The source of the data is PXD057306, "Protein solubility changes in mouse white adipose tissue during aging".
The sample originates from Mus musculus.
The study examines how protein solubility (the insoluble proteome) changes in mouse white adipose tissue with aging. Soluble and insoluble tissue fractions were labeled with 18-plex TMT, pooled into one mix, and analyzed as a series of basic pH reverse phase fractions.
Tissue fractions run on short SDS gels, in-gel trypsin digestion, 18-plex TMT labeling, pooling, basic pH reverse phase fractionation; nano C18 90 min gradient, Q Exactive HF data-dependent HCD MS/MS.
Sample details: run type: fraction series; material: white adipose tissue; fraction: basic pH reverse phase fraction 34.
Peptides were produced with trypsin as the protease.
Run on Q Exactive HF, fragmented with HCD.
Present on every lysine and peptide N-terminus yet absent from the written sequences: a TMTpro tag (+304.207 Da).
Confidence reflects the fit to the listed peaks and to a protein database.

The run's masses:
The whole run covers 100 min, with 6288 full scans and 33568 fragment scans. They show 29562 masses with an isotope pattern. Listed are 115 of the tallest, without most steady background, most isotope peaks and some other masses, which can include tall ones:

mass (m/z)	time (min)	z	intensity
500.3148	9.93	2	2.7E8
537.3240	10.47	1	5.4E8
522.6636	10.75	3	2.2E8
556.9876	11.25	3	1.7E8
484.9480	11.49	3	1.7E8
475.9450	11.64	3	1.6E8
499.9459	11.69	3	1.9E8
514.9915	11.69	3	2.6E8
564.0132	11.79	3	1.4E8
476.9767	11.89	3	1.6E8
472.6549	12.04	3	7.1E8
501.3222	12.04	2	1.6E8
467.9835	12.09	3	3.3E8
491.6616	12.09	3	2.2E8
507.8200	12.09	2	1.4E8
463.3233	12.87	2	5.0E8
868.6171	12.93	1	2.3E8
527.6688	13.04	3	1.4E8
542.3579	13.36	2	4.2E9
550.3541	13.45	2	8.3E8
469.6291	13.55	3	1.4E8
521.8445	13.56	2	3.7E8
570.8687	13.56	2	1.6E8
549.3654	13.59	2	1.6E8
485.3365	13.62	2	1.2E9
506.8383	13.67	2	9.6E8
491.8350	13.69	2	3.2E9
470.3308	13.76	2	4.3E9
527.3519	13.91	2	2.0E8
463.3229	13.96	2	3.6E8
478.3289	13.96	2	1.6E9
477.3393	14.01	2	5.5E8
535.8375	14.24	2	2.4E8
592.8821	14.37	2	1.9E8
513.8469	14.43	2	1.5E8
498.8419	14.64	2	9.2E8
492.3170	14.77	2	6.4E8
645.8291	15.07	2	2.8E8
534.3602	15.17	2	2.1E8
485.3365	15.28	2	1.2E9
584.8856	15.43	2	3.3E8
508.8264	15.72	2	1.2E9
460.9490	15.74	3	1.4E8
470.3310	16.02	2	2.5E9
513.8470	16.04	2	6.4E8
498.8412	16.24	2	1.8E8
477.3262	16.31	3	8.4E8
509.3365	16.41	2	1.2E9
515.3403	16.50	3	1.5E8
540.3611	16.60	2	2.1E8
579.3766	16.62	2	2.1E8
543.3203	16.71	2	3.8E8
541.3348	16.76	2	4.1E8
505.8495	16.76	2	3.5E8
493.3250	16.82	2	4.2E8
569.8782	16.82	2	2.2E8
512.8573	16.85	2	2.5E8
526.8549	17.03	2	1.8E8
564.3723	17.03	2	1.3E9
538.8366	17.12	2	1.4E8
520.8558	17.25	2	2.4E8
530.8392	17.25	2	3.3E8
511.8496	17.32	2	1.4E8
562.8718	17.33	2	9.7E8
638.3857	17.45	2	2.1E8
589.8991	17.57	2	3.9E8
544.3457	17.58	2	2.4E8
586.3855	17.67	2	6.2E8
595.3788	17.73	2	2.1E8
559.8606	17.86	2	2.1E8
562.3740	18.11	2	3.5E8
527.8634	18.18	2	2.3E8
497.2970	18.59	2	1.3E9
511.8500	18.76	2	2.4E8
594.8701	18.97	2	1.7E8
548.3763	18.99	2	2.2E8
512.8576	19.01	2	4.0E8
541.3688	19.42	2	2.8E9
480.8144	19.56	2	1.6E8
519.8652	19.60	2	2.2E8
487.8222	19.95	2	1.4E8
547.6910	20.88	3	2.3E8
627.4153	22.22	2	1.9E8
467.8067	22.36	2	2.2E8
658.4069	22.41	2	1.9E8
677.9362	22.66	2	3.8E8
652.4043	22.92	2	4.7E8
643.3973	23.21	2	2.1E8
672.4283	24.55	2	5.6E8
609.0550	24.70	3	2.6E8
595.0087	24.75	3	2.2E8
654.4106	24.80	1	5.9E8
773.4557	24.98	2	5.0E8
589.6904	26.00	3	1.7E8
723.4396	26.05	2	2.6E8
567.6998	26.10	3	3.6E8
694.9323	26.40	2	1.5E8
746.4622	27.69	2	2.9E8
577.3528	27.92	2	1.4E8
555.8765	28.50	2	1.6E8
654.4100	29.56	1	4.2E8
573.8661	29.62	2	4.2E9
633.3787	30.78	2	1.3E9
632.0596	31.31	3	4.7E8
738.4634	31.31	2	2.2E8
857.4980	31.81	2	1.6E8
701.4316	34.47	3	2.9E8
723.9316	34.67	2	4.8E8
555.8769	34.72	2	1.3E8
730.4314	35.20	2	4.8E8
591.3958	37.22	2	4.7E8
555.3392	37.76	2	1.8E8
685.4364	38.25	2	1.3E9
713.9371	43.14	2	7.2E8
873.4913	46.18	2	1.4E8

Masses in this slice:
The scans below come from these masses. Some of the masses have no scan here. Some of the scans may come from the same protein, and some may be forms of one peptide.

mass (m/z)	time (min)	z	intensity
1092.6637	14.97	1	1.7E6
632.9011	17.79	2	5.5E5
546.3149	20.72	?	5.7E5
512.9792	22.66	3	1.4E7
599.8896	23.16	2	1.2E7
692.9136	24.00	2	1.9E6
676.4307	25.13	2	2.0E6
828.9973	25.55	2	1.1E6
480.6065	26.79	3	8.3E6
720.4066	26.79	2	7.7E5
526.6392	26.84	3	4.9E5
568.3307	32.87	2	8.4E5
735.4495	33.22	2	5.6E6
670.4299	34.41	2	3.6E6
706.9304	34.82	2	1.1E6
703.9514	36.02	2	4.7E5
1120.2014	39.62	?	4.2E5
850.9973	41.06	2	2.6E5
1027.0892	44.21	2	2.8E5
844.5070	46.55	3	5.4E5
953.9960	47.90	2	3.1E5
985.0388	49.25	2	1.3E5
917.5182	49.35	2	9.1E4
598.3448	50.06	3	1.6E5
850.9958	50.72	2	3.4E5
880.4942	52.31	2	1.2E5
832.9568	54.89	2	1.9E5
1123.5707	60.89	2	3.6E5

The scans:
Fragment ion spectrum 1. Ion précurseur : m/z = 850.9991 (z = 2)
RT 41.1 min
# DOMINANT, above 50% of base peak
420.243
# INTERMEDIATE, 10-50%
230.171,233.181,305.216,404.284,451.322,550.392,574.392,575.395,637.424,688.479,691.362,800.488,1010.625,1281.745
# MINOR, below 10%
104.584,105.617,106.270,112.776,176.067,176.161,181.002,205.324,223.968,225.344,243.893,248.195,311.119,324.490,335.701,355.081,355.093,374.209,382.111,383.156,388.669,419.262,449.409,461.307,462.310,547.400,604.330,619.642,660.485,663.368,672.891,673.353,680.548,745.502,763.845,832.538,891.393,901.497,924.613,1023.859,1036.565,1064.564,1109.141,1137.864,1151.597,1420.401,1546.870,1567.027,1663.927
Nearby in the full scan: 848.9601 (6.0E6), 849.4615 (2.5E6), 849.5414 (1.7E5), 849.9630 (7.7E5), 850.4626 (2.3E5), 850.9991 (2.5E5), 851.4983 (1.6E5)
Matched peaks:
451.32 y1 +K
550.39 y2 +V
637.42 y3 +S
800.49 y4 +Y
1010.63 y6 +PL
1281.75 y9 +PSS
420.24 b1 +D
604.33 b3 +PS
691.36 b4 +S
901.50 b6 +PL
1064.56 b7 +Y
1151.60 b8 +S
673.35 b4-H2O
663.37 a4
1036.57 a7
374.21 internal PLY
305.22 intact tag
Match: DPSSPLYSVK
Match confidence: secure
Source protein: ATP-dependent RNA helicase DDX19A (Ddx19a, Q61655) (or a close relative)

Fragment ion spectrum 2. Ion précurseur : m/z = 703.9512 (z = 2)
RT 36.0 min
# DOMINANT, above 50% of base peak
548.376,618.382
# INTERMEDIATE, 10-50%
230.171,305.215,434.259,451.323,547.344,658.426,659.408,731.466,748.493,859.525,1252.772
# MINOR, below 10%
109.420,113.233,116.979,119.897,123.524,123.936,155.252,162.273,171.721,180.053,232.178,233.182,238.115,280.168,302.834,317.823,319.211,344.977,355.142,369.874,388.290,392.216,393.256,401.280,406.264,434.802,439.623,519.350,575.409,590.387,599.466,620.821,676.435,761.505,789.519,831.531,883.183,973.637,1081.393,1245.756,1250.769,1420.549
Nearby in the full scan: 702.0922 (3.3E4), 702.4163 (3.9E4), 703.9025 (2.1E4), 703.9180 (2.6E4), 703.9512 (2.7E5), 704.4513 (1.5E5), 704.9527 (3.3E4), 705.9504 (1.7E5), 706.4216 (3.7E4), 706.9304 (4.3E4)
Matched peaks:
451.32 y1 +K
548.38 y2 +P
676.44 y3 +Q
789.52 y4 +L
973.64 y6 +LA
434.26 b1 +E
547.34 b2 +L
618.38 b3 +A
731.47 b4 +L
859.53 b5 +Q
658.43 y3-H2O
659.41 y3-NH3
406.26 a1
519.35 a2
590.39 a3
831.53 a5
305.22 intact tag
Match: ELALQPK
Match confidence: secure
Source protein: Glycine--tRNA ligase (Gars1, Q9CZD3)

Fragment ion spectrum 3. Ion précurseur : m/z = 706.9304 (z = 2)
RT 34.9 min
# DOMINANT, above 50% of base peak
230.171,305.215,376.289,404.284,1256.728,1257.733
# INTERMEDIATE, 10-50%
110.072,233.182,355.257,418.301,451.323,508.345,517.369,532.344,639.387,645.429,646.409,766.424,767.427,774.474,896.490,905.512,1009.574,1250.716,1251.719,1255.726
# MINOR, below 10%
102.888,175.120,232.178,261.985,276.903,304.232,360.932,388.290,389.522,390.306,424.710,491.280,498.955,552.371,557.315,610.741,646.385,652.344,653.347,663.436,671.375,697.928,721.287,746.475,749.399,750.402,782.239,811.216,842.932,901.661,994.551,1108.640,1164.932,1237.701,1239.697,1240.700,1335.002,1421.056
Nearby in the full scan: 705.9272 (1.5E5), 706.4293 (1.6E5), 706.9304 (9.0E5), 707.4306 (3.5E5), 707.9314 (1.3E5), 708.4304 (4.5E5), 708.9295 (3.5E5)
Matched peaks:
451.32 y1 +K
508.35 y2 +G
639.39 y3 +M
896.49 y5 +EQ
1009.57 y6 +I
404.28 b1 +V
517.37 b2 +I
646.41 b3 +E
774.47 b4 +Q
905.51 b5 +M
376.29 a1
746.48 a4
697.93 prec-H2O 2+
305.22 intact tag
Match: VIEQMGK
Match confidence: secure
Source protein: ATP-dependent RNA helicase DDX19A (Ddx19a, Q61655)

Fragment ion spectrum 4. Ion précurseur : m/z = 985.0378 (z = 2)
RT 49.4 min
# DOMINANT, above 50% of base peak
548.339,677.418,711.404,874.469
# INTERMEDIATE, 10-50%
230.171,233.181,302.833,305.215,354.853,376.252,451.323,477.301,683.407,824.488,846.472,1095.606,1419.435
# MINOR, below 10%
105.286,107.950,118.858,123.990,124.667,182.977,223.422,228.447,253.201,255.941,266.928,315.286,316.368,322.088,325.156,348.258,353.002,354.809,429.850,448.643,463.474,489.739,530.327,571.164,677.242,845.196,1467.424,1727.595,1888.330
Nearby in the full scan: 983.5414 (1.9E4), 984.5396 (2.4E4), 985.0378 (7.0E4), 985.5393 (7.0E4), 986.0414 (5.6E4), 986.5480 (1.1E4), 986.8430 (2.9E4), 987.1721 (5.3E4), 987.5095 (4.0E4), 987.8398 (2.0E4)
Matched peaks:
451.32 y1 +K
677.42 y3 +PE
824.49 y4 +F
1095.61 y7 +PSS
376.25 b1 +A
477.30 b2 +T
548.34 b3 +A
711.40 b4 +Y
874.47 b5 +Y
530.33 b3-H2O
348.26 a1
683.41 a4
846.47 a5
305.22 intact tag
Match: ATAYYPSSFPEK
Match confidence: secure
Source protein: Transmembrane protein 119 (Tmem119, Q8R138)

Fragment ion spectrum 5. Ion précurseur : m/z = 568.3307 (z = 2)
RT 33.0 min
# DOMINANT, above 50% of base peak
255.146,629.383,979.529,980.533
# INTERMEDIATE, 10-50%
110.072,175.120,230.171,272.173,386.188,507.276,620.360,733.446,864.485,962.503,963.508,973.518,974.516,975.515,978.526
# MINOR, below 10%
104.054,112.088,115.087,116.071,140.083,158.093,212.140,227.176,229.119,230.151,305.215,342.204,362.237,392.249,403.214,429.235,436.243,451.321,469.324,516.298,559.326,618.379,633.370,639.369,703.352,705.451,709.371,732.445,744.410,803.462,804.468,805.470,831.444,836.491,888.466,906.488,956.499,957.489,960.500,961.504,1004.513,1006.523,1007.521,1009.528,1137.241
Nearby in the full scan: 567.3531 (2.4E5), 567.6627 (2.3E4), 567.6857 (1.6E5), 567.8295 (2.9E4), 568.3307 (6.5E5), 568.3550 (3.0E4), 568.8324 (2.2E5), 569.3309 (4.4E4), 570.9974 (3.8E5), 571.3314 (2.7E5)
Matched peaks:
175.12 y1 +R
272.17 y2 +P
403.21 y3 +M
516.30 y4 +L
629.38 y5 +L
744.41 y6 +D
392.25 b1 +S
507.28 b2 +D
620.36 b3 +L
733.45 b4 +L
864.49 b5 +M
158.09 y1-NH3
255.15 y2-NH3
386.19 y3-NH3
705.45 a4
836.49 a5
559.33 prec-H2O 2+
227.18 internal LL
229.12 internal DL
342.20 internal DLL
104.05 imm(M)
112.09 imm(R-NH3)
305.22 intact tag
Match: SDLLMPR
Match confidence: secure
Source protein: Alcohol dehydrogenase 1 (Adh1, P00329)

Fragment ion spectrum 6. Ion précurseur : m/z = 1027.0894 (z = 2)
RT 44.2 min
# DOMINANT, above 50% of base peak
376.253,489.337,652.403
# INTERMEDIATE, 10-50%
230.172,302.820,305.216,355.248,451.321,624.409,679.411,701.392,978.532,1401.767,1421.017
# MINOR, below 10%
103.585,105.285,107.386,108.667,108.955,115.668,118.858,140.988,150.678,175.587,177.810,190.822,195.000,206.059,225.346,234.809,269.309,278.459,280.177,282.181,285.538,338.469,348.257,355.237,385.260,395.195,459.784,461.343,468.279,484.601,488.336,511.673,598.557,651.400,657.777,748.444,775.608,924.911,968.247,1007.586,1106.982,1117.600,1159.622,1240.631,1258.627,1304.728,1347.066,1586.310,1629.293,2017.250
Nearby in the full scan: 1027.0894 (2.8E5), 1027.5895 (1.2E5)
Matched peaks:
451.32 y1 +K
679.41 y3 +NN
1007.59 y6 +SQL
1304.73 y9 +PAE
1401.77 y10 +P
701.39 y10 2+
376.25 b1 +A
489.34 b2 +L
652.40 b3 +Y
348.26 a1
461.34 a2
624.41 a3
395.20 internal PPAE
305.22 intact tag
Match: ALYPPAESQLNNK
Match confidence: secure
Source protein: Signal transducing adapter molecule 2 (Stam2, O88811)

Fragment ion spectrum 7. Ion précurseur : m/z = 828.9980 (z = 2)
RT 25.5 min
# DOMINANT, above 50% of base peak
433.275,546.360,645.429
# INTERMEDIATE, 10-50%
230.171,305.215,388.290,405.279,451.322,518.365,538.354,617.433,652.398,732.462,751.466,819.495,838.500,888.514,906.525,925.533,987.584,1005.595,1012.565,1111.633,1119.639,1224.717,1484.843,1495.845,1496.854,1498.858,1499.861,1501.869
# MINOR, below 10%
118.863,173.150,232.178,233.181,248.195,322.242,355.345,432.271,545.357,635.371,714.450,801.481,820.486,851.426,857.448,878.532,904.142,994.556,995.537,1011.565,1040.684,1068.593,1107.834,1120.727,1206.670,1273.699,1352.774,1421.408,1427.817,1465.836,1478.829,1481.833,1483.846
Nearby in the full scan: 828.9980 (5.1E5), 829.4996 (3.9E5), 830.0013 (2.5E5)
Matched peaks:
451.32 y1 +K
538.35 y2 +S
652.40 y3 +N
751.47 y4 +V
838.50 y5 +S
925.53 y6 +S
1012.57 y7 +S
1111.63 y8 +V
1224.72 y9 +L
433.28 b1 +Q
546.36 b2 +L
645.43 b3 +V
732.46 b4 +S
819.50 b5 +S
906.53 b6 +S
1005.60 b7 +V
1119.64 b8 +N
1206.67 b9 +S
635.37 y3-NH3
994.56 y7-H2O
995.54 y7-NH3
714.45 b4-H2O
801.48 b5-H2O
888.51 b6-H2O
987.58 b7-H2O
405.28 a1
518.37 a2
617.43 a3
878.53 a6
820.49 prec-NH3 2+
305.22 intact tag
Match: QLVSSSVNSK
Match confidence: secure
Source protein: Cdc42 effector protein 4 (Cdc42ep4, Q9JM96)

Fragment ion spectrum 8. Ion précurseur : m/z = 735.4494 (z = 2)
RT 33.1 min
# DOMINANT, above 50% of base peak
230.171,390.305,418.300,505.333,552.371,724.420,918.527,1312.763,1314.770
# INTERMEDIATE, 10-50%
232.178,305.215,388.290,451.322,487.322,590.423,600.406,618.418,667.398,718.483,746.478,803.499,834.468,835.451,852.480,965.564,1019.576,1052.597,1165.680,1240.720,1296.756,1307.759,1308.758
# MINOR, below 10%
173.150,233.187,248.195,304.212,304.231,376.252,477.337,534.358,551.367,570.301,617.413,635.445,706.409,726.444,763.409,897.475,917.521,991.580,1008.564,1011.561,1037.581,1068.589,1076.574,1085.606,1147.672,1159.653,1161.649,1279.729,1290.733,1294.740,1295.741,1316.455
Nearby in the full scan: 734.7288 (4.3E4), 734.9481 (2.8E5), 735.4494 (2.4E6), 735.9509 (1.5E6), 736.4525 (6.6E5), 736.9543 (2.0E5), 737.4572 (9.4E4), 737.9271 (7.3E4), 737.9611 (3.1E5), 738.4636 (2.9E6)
Matched peaks:
451.32 y1 +K
552.37 y2 +T
667.40 y3 +D
724.42 y4 +G
852.48 y5 +Q
965.56 y6 +L
1052.60 y7 +S
418.30 b1 +L
505.33 b2 +S
618.42 b3 +L
746.48 b4 +Q
803.50 b5 +G
918.53 b6 +D
1019.58 b7 +T
534.36 y2-H2O
706.41 y4-H2O
834.47 y5-H2O
835.45 y5-NH3
487.32 b2-H2O
600.41 b3-H2O
390.31 a1
477.34 a2
590.42 a3
718.48 a4
991.58 a7
726.44 prec-H2O 2+
305.22 intact tag
Match: LSLQGDTK
Match confidence: secure
Source protein: Carboxylesterase 1F (Ces1f, Q91WU0)

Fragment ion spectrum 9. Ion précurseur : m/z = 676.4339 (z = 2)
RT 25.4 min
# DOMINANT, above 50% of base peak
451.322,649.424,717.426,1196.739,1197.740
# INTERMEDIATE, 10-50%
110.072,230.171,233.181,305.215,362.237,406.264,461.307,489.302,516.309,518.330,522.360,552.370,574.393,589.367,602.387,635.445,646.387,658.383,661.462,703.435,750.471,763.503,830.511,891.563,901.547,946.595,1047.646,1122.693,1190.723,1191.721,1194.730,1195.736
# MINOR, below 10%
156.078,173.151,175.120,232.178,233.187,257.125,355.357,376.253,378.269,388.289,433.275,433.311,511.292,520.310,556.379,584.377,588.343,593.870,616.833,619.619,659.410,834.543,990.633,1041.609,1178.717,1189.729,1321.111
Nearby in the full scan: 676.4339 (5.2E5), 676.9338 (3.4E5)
Matched peaks:
451.32 y1 +K
522.36 y2 +A
635.45 y3 +I
763.50 y5 +GA
834.54 y6 +A
891.56 y7 +G
990.63 y8 +V
362.24 b1 +G
461.31 b2 +V
518.33 b3 +G
589.37 b4 +A
646.39 b5 +G
717.43 b6 +A
830.51 b7 +I
901.55 b8 +A
433.31 a2
257.13 internal GAGA
305.22 intact tag
Match: GVGAGAIAK
Match confidence: secure
Source protein: Vacuolar-sorting protein SNF8 (Snf8, Q9CZ28)

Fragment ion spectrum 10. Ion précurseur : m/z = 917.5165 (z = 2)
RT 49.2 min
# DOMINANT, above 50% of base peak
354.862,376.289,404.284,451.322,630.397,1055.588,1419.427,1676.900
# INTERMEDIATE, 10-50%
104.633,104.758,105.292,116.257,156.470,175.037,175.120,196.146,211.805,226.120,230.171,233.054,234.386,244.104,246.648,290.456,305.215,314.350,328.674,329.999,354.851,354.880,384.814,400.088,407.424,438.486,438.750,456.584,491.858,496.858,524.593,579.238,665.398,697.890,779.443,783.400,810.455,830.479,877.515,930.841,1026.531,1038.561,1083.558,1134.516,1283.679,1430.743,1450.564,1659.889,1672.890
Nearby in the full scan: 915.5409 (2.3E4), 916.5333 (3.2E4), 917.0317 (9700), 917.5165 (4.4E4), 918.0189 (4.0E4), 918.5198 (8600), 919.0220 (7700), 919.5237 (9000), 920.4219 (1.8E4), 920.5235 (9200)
Matched peaks:
175.12 y1 +R
630.40 y6
830.48 y8 +AE
1055.59 y10 +PQ
1283.68 y12 +NN
1430.74 y13 +F
404.28 b1 +V
665.40 b3 +FN
779.44 b4 +N
1038.56 y10-NH3
376.29 a1
305.22 intact tag
Match: VFNNPQAESVGIVR
Match confidence: secure
Source protein: Mixed lineage kinase domain-like protein (Mlkl, Q9D2Y4)

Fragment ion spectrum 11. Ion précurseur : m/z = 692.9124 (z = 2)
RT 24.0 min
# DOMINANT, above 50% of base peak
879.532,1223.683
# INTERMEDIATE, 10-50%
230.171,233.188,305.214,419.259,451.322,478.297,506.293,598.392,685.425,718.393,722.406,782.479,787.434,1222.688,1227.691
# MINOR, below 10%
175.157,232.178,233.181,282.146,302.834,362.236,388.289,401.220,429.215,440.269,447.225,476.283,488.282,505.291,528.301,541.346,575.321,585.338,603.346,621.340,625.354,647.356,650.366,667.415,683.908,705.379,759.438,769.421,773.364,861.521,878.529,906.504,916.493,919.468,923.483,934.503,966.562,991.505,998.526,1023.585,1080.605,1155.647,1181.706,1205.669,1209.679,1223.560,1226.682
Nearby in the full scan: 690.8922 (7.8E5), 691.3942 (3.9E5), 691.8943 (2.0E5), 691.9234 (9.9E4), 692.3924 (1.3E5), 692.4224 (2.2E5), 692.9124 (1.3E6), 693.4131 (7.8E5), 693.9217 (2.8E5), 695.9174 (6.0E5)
Matched peaks:
451.32 y1 +K
598.39 y2 +F
685.43 y3 +S
782.48 y4 +P
879.53 y5 +P
440.27 y5 2+
966.56 y6 +S
1023.59 y7 +G
362.24 b1 +G
419.26 b2 +G
506.29 b3 +S
603.35 b4 +P
787.43 b6 +PS
934.50 b7 +F
667.42 y3-H2O
861.52 y5-H2O
488.28 b3-H2O
585.34 b4-H2O
769.42 b6-H2O
916.49 b7-H2O
478.30 a3
759.44 a6
906.50 a7
683.91 prec-H2O 2+
282.15 internal SPP
429.22 internal PPSF
305.21 intact tag
Match: GGSPPSFK
Match confidence: secure
Source protein: Urokinase-type plasminogen activator (Plau, P06869)

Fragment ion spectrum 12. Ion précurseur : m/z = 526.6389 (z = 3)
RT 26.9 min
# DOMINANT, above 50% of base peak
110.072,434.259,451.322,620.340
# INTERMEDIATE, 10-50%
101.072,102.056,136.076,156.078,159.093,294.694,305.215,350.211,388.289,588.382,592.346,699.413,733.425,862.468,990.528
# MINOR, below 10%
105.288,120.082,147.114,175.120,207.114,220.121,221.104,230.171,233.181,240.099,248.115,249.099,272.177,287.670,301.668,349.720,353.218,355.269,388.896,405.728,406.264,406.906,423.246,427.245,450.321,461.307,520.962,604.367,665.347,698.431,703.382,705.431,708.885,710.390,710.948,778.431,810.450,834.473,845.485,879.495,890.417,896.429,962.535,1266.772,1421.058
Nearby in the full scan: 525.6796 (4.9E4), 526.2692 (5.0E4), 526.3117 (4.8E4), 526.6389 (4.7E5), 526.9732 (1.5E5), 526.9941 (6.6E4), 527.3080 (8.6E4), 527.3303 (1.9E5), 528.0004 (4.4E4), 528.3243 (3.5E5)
Matched peaks:
451.32 y1 +K
588.38 y2 +H
294.69 y2 2+
845.49 y4 +EQ
423.25 y4 2+
434.26 b1 +E
620.34 b2 +W
733.43 b3 +L
862.47 b4 +E
990.53 b5 +Q
698.43 y3-H2O
699.41 y3-NH3
350.21 y3-NH3 2+
406.26 a1
592.35 a2
705.43 a3
834.47 a4
962.54 a5
520.96 prec-NH3 3+
101.07 imm(Q)
102.06 imm(E)
110.07 imm(H)
159.09 imm(W)
305.22 intact tag
Match: EWLEQHK
Match confidence: secure
Source protein: ADP-ribose glycohydrolase MACROD1 (Macrod1, Q922B1)

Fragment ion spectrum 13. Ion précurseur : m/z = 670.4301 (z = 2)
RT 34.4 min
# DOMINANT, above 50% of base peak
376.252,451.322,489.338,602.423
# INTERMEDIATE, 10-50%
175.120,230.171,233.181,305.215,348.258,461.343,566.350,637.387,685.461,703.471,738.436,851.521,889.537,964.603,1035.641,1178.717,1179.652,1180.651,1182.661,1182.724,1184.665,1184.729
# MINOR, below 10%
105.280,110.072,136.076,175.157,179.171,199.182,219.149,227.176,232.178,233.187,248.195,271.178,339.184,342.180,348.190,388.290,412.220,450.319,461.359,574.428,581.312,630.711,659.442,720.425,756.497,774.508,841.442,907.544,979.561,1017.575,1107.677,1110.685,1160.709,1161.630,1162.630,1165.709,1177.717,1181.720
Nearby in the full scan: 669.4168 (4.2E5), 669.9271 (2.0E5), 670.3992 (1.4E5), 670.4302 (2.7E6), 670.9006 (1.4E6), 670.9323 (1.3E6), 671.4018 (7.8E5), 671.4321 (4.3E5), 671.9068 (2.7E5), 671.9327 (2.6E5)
Matched peaks:
451.32 y1 +K
566.35 y2 +D
637.39 y3 +A
738.44 y4 +T
851.52 y5 +L
964.60 y6 +I
376.25 b1 +A
489.34 b2 +I
602.42 b3 +L
703.47 b4 +T
774.51 b5 +A
889.54 b6 +D
720.43 y4-H2O
685.46 b4-H2O
756.50 b5-H2O
348.26 a1
461.34 a2
574.43 a3
199.18 internal IL-CO
227.18 internal IL
305.22 intact tag
Match: AILTADK
Match confidence: secure
Source protein: Anti-HIV fusion peptide monocolonal anitbody heavy chain vFP1.01 (A0A2S0DFF8)

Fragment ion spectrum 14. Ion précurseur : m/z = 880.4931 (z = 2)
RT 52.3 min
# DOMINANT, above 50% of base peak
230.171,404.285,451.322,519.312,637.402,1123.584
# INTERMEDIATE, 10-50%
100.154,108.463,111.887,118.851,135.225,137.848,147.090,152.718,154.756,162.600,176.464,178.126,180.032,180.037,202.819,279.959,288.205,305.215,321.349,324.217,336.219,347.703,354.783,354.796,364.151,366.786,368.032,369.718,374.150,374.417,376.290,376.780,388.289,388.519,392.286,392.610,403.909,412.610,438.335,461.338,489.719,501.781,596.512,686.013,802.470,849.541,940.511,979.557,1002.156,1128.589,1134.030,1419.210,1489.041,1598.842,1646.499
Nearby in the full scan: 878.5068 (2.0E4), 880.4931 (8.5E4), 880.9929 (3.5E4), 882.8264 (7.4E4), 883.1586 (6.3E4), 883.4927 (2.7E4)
Matched peaks:
451.32 y1 +K
637.40 y2 +W
940.51 y5 +STD
1128.59 y7 +ST
404.29 b1 +V
519.31 b2 +D
1123.58 b8
802.47 b5-H2O
376.29 a1
305.22 intact tag
Match: VDLSTSTDWK
Match confidence: favoured
Source protein: ADP-ribose glycohydrolase MACROD1 (Macrod1, Q922B1), if the peptide is right

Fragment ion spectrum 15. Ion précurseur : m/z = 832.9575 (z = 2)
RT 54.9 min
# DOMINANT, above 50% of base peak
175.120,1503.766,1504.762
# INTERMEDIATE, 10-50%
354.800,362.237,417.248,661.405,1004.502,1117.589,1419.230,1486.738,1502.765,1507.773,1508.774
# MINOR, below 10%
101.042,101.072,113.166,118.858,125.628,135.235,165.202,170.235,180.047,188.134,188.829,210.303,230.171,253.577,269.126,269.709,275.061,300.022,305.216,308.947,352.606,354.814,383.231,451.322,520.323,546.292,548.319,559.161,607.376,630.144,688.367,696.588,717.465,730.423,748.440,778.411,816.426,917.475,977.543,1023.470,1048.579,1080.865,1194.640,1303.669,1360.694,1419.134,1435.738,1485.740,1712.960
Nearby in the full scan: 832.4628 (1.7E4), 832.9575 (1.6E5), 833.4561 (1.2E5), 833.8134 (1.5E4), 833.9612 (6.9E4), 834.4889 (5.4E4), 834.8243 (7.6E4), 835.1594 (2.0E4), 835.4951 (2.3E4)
Matched peaks:
175.12 y1 +R
417.25 y3 +LE
546.29 y4 +E
688.37 y6 +AA
816.43 y7 +Q
917.48 y8 +T
1004.50 y9 +S
1117.59 y10 +L
1303.67 y11 +W
362.24 b1 +G
548.32 b2 +W
661.41 b3 +L
748.44 b4 +S
977.54 b6 +TQ
1048.58 b7 +A
730.42 b4-H2O
520.32 a2
101.07 imm(Q)
305.22 intact tag
Match: GWLSTQAAELER
Match confidence: secure
Source protein: Nestin (Nes, Q6P5H2)

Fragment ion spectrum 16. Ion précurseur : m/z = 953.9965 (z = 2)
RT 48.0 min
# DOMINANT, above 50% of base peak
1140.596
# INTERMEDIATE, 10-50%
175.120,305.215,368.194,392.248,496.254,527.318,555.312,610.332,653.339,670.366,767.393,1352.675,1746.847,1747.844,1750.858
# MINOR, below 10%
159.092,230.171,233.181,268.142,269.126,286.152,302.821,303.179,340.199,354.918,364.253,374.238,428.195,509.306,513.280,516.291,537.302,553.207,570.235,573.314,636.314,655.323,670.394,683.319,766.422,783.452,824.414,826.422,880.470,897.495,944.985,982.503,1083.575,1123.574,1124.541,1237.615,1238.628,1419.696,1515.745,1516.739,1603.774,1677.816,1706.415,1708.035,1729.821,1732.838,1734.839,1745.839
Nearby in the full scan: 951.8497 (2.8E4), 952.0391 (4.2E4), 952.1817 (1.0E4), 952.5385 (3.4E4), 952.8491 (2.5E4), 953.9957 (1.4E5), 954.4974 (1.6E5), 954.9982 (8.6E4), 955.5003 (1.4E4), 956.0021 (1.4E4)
Matched peaks:
175.12 y1 +R
303.18 y2 +Q
516.29 y5 +GGV
573.31 y6 +G
670.37 y7 +P
783.45 y8 +L
897.50 y9 +N
1083.58 y10 +W
1140.60 y11 +G
1352.68 y13 +PD
1515.75 y14 +Y
392.25 b1 +S
555.31 b2 +Y
767.39 b4 +PD
824.41 b5 +G
1124.54 b7 +WN
1237.62 b8 +L
286.15 y2-NH3
653.34 y7-NH3
766.42 y8-NH3
880.47 y9-NH3
1123.57 y11-NH3
537.30 b2-H2O
364.25 a1
527.32 a2
944.99 prec-H2O 2+
269.13 internal PGGG
368.19 internal PGGGV
496.25 internal PGGGVQ
570.24 internal PDGWN
683.32 internal PDGWNL
159.09 imm(W)
305.22 intact tag
1238.63 b8 iso1
1516.74 y14 iso1
Match: SYPDGWNLPGGGVQR
Match confidence: secure
Source protein: Glutamate carboxypeptidase 2 (Folh1, O35409)

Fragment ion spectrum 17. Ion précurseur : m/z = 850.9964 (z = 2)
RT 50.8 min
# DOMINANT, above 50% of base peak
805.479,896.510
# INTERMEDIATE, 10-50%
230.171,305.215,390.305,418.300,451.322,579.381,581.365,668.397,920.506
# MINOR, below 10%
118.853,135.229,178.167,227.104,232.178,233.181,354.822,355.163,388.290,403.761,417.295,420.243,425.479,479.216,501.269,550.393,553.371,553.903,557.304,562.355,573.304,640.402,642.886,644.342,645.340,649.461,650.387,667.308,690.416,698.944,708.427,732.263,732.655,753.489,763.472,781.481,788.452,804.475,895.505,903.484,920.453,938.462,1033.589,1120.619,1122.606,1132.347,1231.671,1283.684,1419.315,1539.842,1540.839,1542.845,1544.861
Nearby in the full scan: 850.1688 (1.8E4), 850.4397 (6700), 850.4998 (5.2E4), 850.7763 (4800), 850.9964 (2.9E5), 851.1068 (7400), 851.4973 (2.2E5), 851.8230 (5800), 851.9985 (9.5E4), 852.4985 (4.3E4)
Matched peaks:
451.32 y1 +K
579.38 y2 +Q
708.43 y3 +E
805.48 y4 +P
920.51 y5 +D
1033.59 y6 +L
1120.62 y7 +S
1283.68 y8 +Y
418.30 b1 +L
581.37 b2 +Y
668.40 b3 +S
781.48 b4 +L
896.51 b5 +D
1122.61 b7 +PE
562.36 y2-NH3
690.42 y3-H2O
788.45 y4-NH3
903.48 y5-NH3
650.39 b3-H2O
763.47 b4-H2O
390.31 a1
553.37 a2
640.40 a3
753.49 a4
227.10 internal PE
355.16 internal PEQ
479.22 internal YSLD
305.22 intact tag
Match: LYSLDPEQK
Match confidence: secure
Source protein: AP-3 complex subunit beta-1 (Ap3b1, Q9Z1T1)

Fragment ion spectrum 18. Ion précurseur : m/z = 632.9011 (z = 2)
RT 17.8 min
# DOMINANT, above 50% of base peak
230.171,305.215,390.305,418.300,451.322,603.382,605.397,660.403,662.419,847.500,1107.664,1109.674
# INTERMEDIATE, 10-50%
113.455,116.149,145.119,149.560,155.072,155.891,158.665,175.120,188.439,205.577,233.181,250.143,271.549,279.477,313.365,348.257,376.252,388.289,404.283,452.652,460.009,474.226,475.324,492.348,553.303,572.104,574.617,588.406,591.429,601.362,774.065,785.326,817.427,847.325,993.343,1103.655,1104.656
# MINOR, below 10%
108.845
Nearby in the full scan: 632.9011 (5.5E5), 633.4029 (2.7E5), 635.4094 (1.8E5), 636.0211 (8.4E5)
Matched peaks:
451.32 y1 +K
605.40 y3 +PG
662.42 y4 +G
847.50 y6 +GQ
418.30 b1 +L
475.32 b2 +G
603.38 b3 +Q
660.40 b4 +G
390.31 a1
305.22 intact tag
Match: LGQGPGK
Match confidence: probable
Source protein: Vascular non-inflammatory molecule 3 (Vnn3, Q9QZ25)

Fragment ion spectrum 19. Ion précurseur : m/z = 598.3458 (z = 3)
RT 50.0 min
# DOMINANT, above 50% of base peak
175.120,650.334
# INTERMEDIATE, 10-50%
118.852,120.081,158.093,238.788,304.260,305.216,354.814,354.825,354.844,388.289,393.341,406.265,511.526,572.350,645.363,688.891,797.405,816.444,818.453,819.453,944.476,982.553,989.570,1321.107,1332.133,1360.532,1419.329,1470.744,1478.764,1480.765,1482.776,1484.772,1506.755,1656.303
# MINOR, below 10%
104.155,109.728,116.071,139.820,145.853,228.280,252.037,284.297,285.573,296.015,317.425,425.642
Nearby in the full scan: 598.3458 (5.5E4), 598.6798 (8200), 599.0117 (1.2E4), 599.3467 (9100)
Matched peaks:
175.12 y1 +R
572.35 y6 2+
406.27 b1 +T
650.33 b3 +ED
797.41 b4 +F
944.48 b5 +F
688.89 b6 2+ +K
158.09 y1-NH3
120.08 imm(F)
305.22 intact tag
Match: TEDFFKLER
Match confidence: secure
Source protein: Glutamate carboxypeptidase 2 (Folh1, O35409) (or a close relative)

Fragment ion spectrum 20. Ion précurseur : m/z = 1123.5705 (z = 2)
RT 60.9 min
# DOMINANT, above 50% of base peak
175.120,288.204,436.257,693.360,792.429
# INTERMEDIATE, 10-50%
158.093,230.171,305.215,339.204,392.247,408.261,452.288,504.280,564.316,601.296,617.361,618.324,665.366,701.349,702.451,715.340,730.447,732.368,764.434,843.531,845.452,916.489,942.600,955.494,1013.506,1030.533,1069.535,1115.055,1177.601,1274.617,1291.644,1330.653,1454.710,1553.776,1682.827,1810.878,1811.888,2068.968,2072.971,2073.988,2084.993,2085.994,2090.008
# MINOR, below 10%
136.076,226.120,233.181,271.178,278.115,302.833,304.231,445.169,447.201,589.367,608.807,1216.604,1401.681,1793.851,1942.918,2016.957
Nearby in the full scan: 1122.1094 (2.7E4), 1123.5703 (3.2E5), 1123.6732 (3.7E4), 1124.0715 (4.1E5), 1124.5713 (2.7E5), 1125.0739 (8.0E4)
Matched peaks:
175.12 y1 +R
288.20 y2 +I
504.28 y4 +SE
618.32 y5 +N
732.37 y6 +N
845.45 y7 +I
916.49 y8 +A
1030.53 y9 +N
1177.60 y10 +F
1291.64 y11 +N
1454.71 y12 +Y
1553.78 y13 +V
1682.83 y14 +E
1810.88 y15 +Q
436.26 b1 +M
564.32 b2 +Q
693.36 b3 +E
792.43 b4 +V
955.49 b5 +Y
1069.54 b6 +N
1216.60 b7 +F
1330.65 b8 +N
1401.68 b9 +A
158.09 y1-NH3
271.18 y2-NH3
601.30 y5-NH3
715.34 y6-NH3
1013.51 y9-NH3
1274.62 y11-NH3
1793.85 y15-NH3
1811.89 b13-H2O
408.26 a1
665.37 a3
764.43 a4
1115.06 prec-NH3 2+
278.12 internal YN
445.17 internal NNSE
447.20 internal NFNA
136.08 imm(Y)
305.22 intact tag
Match: MQEVYNFNAINNSEIR
Match confidence: secure
Source protein: Leukotriene A-4 hydrolase (Lta4h, P24527)

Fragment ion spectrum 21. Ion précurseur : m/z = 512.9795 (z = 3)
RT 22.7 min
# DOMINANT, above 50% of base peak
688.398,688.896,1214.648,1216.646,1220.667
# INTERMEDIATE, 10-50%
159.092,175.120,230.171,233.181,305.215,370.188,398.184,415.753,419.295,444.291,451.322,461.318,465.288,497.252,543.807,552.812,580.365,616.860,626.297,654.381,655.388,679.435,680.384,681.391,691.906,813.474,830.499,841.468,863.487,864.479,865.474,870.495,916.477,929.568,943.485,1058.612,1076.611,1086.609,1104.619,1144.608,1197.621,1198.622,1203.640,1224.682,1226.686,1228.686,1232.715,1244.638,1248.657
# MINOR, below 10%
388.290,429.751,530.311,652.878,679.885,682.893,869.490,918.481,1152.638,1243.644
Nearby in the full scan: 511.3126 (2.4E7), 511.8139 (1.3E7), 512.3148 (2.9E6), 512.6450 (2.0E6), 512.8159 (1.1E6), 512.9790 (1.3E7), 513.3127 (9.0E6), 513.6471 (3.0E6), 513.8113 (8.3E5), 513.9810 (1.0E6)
Matched peaks:
451.32 y1 +K
580.37 y2 +E
679.44 y3 +V
1076.61 y7
461.32 b1 +R
429.75 b5 2+
1086.61 b7 +VE
543.81 b7 2+
655.39 b4-NH3
841.47 b5-NH3
1058.61 a7
398.18 internal PGGW
497.25 internal PGGWV
626.30 internal PGGWVE
159.09 imm(W)
305.22 intact tag
Match: RPGGWVEK
Match confidence: probable
Source protein: Sodium/potassium-transporting ATPase subunit alpha-1 (Atp1a1, Q8VDN2)

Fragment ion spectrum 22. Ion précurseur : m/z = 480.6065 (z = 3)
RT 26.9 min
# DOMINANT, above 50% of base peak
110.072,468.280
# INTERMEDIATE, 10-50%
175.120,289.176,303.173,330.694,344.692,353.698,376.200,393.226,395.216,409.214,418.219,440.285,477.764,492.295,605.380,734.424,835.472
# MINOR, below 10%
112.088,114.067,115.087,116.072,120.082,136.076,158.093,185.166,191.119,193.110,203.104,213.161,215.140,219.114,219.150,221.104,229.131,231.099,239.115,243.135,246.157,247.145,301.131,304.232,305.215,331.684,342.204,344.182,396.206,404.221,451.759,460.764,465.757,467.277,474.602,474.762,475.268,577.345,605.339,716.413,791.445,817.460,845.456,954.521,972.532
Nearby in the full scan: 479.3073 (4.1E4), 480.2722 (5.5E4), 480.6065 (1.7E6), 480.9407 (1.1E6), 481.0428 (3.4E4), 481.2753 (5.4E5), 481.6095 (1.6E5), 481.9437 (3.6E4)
Matched peaks:
175.12 y1 +R
246.16 y2 +A
393.23 y3 +F
492.30 y4 +V
605.38 y5 +I
734.42 y6 +E
835.47 y7 +T
972.53 y8 +H
468.28 b1 +Y
605.34 b2 +H
303.17 b2 2+
353.70 b3 2+ +T
418.22 b4 2+ +E
474.76 b5 2+ +I
158.09 y1-NH3
229.13 y2-NH3
376.20 y3-NH3
475.27 y4-NH3
716.41 y6-H2O
817.46 y7-H2O
954.52 y8-H2O
477.76 y8-H2O 2+
344.69 b3-H2O 2+
409.21 b4-H2O 2+
465.76 b5-H2O 2+
440.29 a1
577.35 a2
474.60 prec-H2O 3+
185.17 internal IV-CO
191.12 internal FA-CO
203.10 internal TE-CO
213.16 internal IV
215.14 internal EI-CO
219.11 internal FA
219.15 internal VF-CO
221.10 internal HT-H2O
231.10 internal TE
239.12 internal HT
243.14 internal EI
247.15 internal VF
342.20 internal EIV
344.18 internal TEI
110.07 imm(H)
112.09 imm(R-NH3)
120.08 imm(F)
136.08 imm(Y)
305.22 intact tag
Match: YHTEIVFAR
Match confidence: secure
Source protein: Sodium/potassium-transporting ATPase subunit alpha-1 (Atp1a1, Q8VDN2)

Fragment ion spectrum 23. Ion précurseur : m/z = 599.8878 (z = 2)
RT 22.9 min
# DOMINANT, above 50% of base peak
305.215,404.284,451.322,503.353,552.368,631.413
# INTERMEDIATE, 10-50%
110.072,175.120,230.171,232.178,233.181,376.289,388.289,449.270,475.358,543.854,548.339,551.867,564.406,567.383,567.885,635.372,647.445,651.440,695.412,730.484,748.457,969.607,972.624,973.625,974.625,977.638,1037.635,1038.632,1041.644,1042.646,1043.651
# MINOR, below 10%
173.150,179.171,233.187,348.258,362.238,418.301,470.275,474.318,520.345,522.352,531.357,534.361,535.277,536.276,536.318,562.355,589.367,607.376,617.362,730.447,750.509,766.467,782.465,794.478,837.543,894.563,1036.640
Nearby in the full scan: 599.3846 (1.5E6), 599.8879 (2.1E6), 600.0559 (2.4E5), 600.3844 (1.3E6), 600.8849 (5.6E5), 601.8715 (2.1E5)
Matched peaks:
175.12 y1 +R
750.51 y6
837.54 y7 +S
362.24 b1 +G
449.27 b2 +S
562.36 b3 +L
534.36 a3
110.07 imm(H)
305.22 intact tag
Match: GSLIVHIR
Match confidence: probable
Source protein: Zinc finger protein 32 (Znf32, Q80V23)

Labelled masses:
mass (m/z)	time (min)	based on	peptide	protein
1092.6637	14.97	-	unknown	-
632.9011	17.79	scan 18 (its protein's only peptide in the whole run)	LGQGPGK	Vnn3 (rests on one peptide)
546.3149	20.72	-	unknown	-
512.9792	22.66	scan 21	RPGGWVEK	Atp1a1
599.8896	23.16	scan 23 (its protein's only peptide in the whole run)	GSLIVHIR	Znf32 (rests on one peptide)
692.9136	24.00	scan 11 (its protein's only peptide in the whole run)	GGSPPSFK	Plau (rests on one peptide)
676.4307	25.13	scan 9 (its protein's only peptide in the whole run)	GVGAGAIAK	Snf8 (rests on one peptide)
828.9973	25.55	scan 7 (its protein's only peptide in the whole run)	QLVSSSVNSK	Cdc42ep4 (rests on one peptide)
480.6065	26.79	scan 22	YHTEIVFAR	Atp1a1
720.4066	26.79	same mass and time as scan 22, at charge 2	YHTEIVFAR	Atp1a1
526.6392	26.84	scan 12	EWLEQHK	Macrod1
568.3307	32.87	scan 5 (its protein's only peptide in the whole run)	SDLLMPR	Adh1 (rests on one peptide)
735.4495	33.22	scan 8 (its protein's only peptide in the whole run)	LSLQGDTK	Ces1f (rests on one peptide)
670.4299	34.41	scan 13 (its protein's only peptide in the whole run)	AILTADK	Anti-HIV fusion peptide monocolonal anitbody heavy chain vFP1.01 (A0A2S0DFF8) (rests on one peptide)
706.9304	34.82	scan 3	VIEQMGK	Ddx19a
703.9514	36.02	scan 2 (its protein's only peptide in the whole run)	ELALQPK	Gars1 (rests on one peptide)
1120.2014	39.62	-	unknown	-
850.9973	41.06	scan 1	DPSSPLYSVK	Ddx19a (or a close relative)
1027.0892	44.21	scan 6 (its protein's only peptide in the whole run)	ALYPPAESQLNNK	Stam2 (rests on one peptide)
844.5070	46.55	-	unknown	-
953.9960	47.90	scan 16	SYPDGWNLPGGGVQR	Folh1
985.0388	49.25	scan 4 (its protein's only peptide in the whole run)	ATAYYPSSFPEK	Tmem119 (rests on one peptide)
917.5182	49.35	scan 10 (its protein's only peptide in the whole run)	VFNNPQAESVGIVR	Mlkl (rests on one peptide)
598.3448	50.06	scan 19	TEDFFKLER	Folh1 (or a close relative)
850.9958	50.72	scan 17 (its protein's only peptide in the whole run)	LYSLDPEQK	Ap3b1 (rests on one peptide)
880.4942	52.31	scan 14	VDLSTSTDWK (uncertain)	Macrod1, if the peptide is right
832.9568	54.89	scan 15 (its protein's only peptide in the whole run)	GWLSTQAAELER	Nes (rests on one peptide)
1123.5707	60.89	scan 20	MQEVYNFNAINNSEIR	Lta4h

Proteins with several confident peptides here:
- Scans 1 and 3: 2 peptides of ATP-dependent RNA helicase DDX19A (Ddx19a, Q61655). These scans cover residues 82-91 and 180-186 of its 478 residues. 1 of the peptides could also come from a close relative.
- Scans 16 and 19: 2 peptides of Glutamate carboxypeptidase 2 (Folh1, O35409). These scans cover residues 184-192 and 243-257 of its 752 residues. 1 of the peptides could also come from a close relative.
- Scans 21 and 22: 2 peptides of Sodium/potassium-transporting ATPase subunit alpha-1 (Atp1a1, Q8VDN2). These scans cover residues 684-692 and 1012-1019 of its 1023 residues.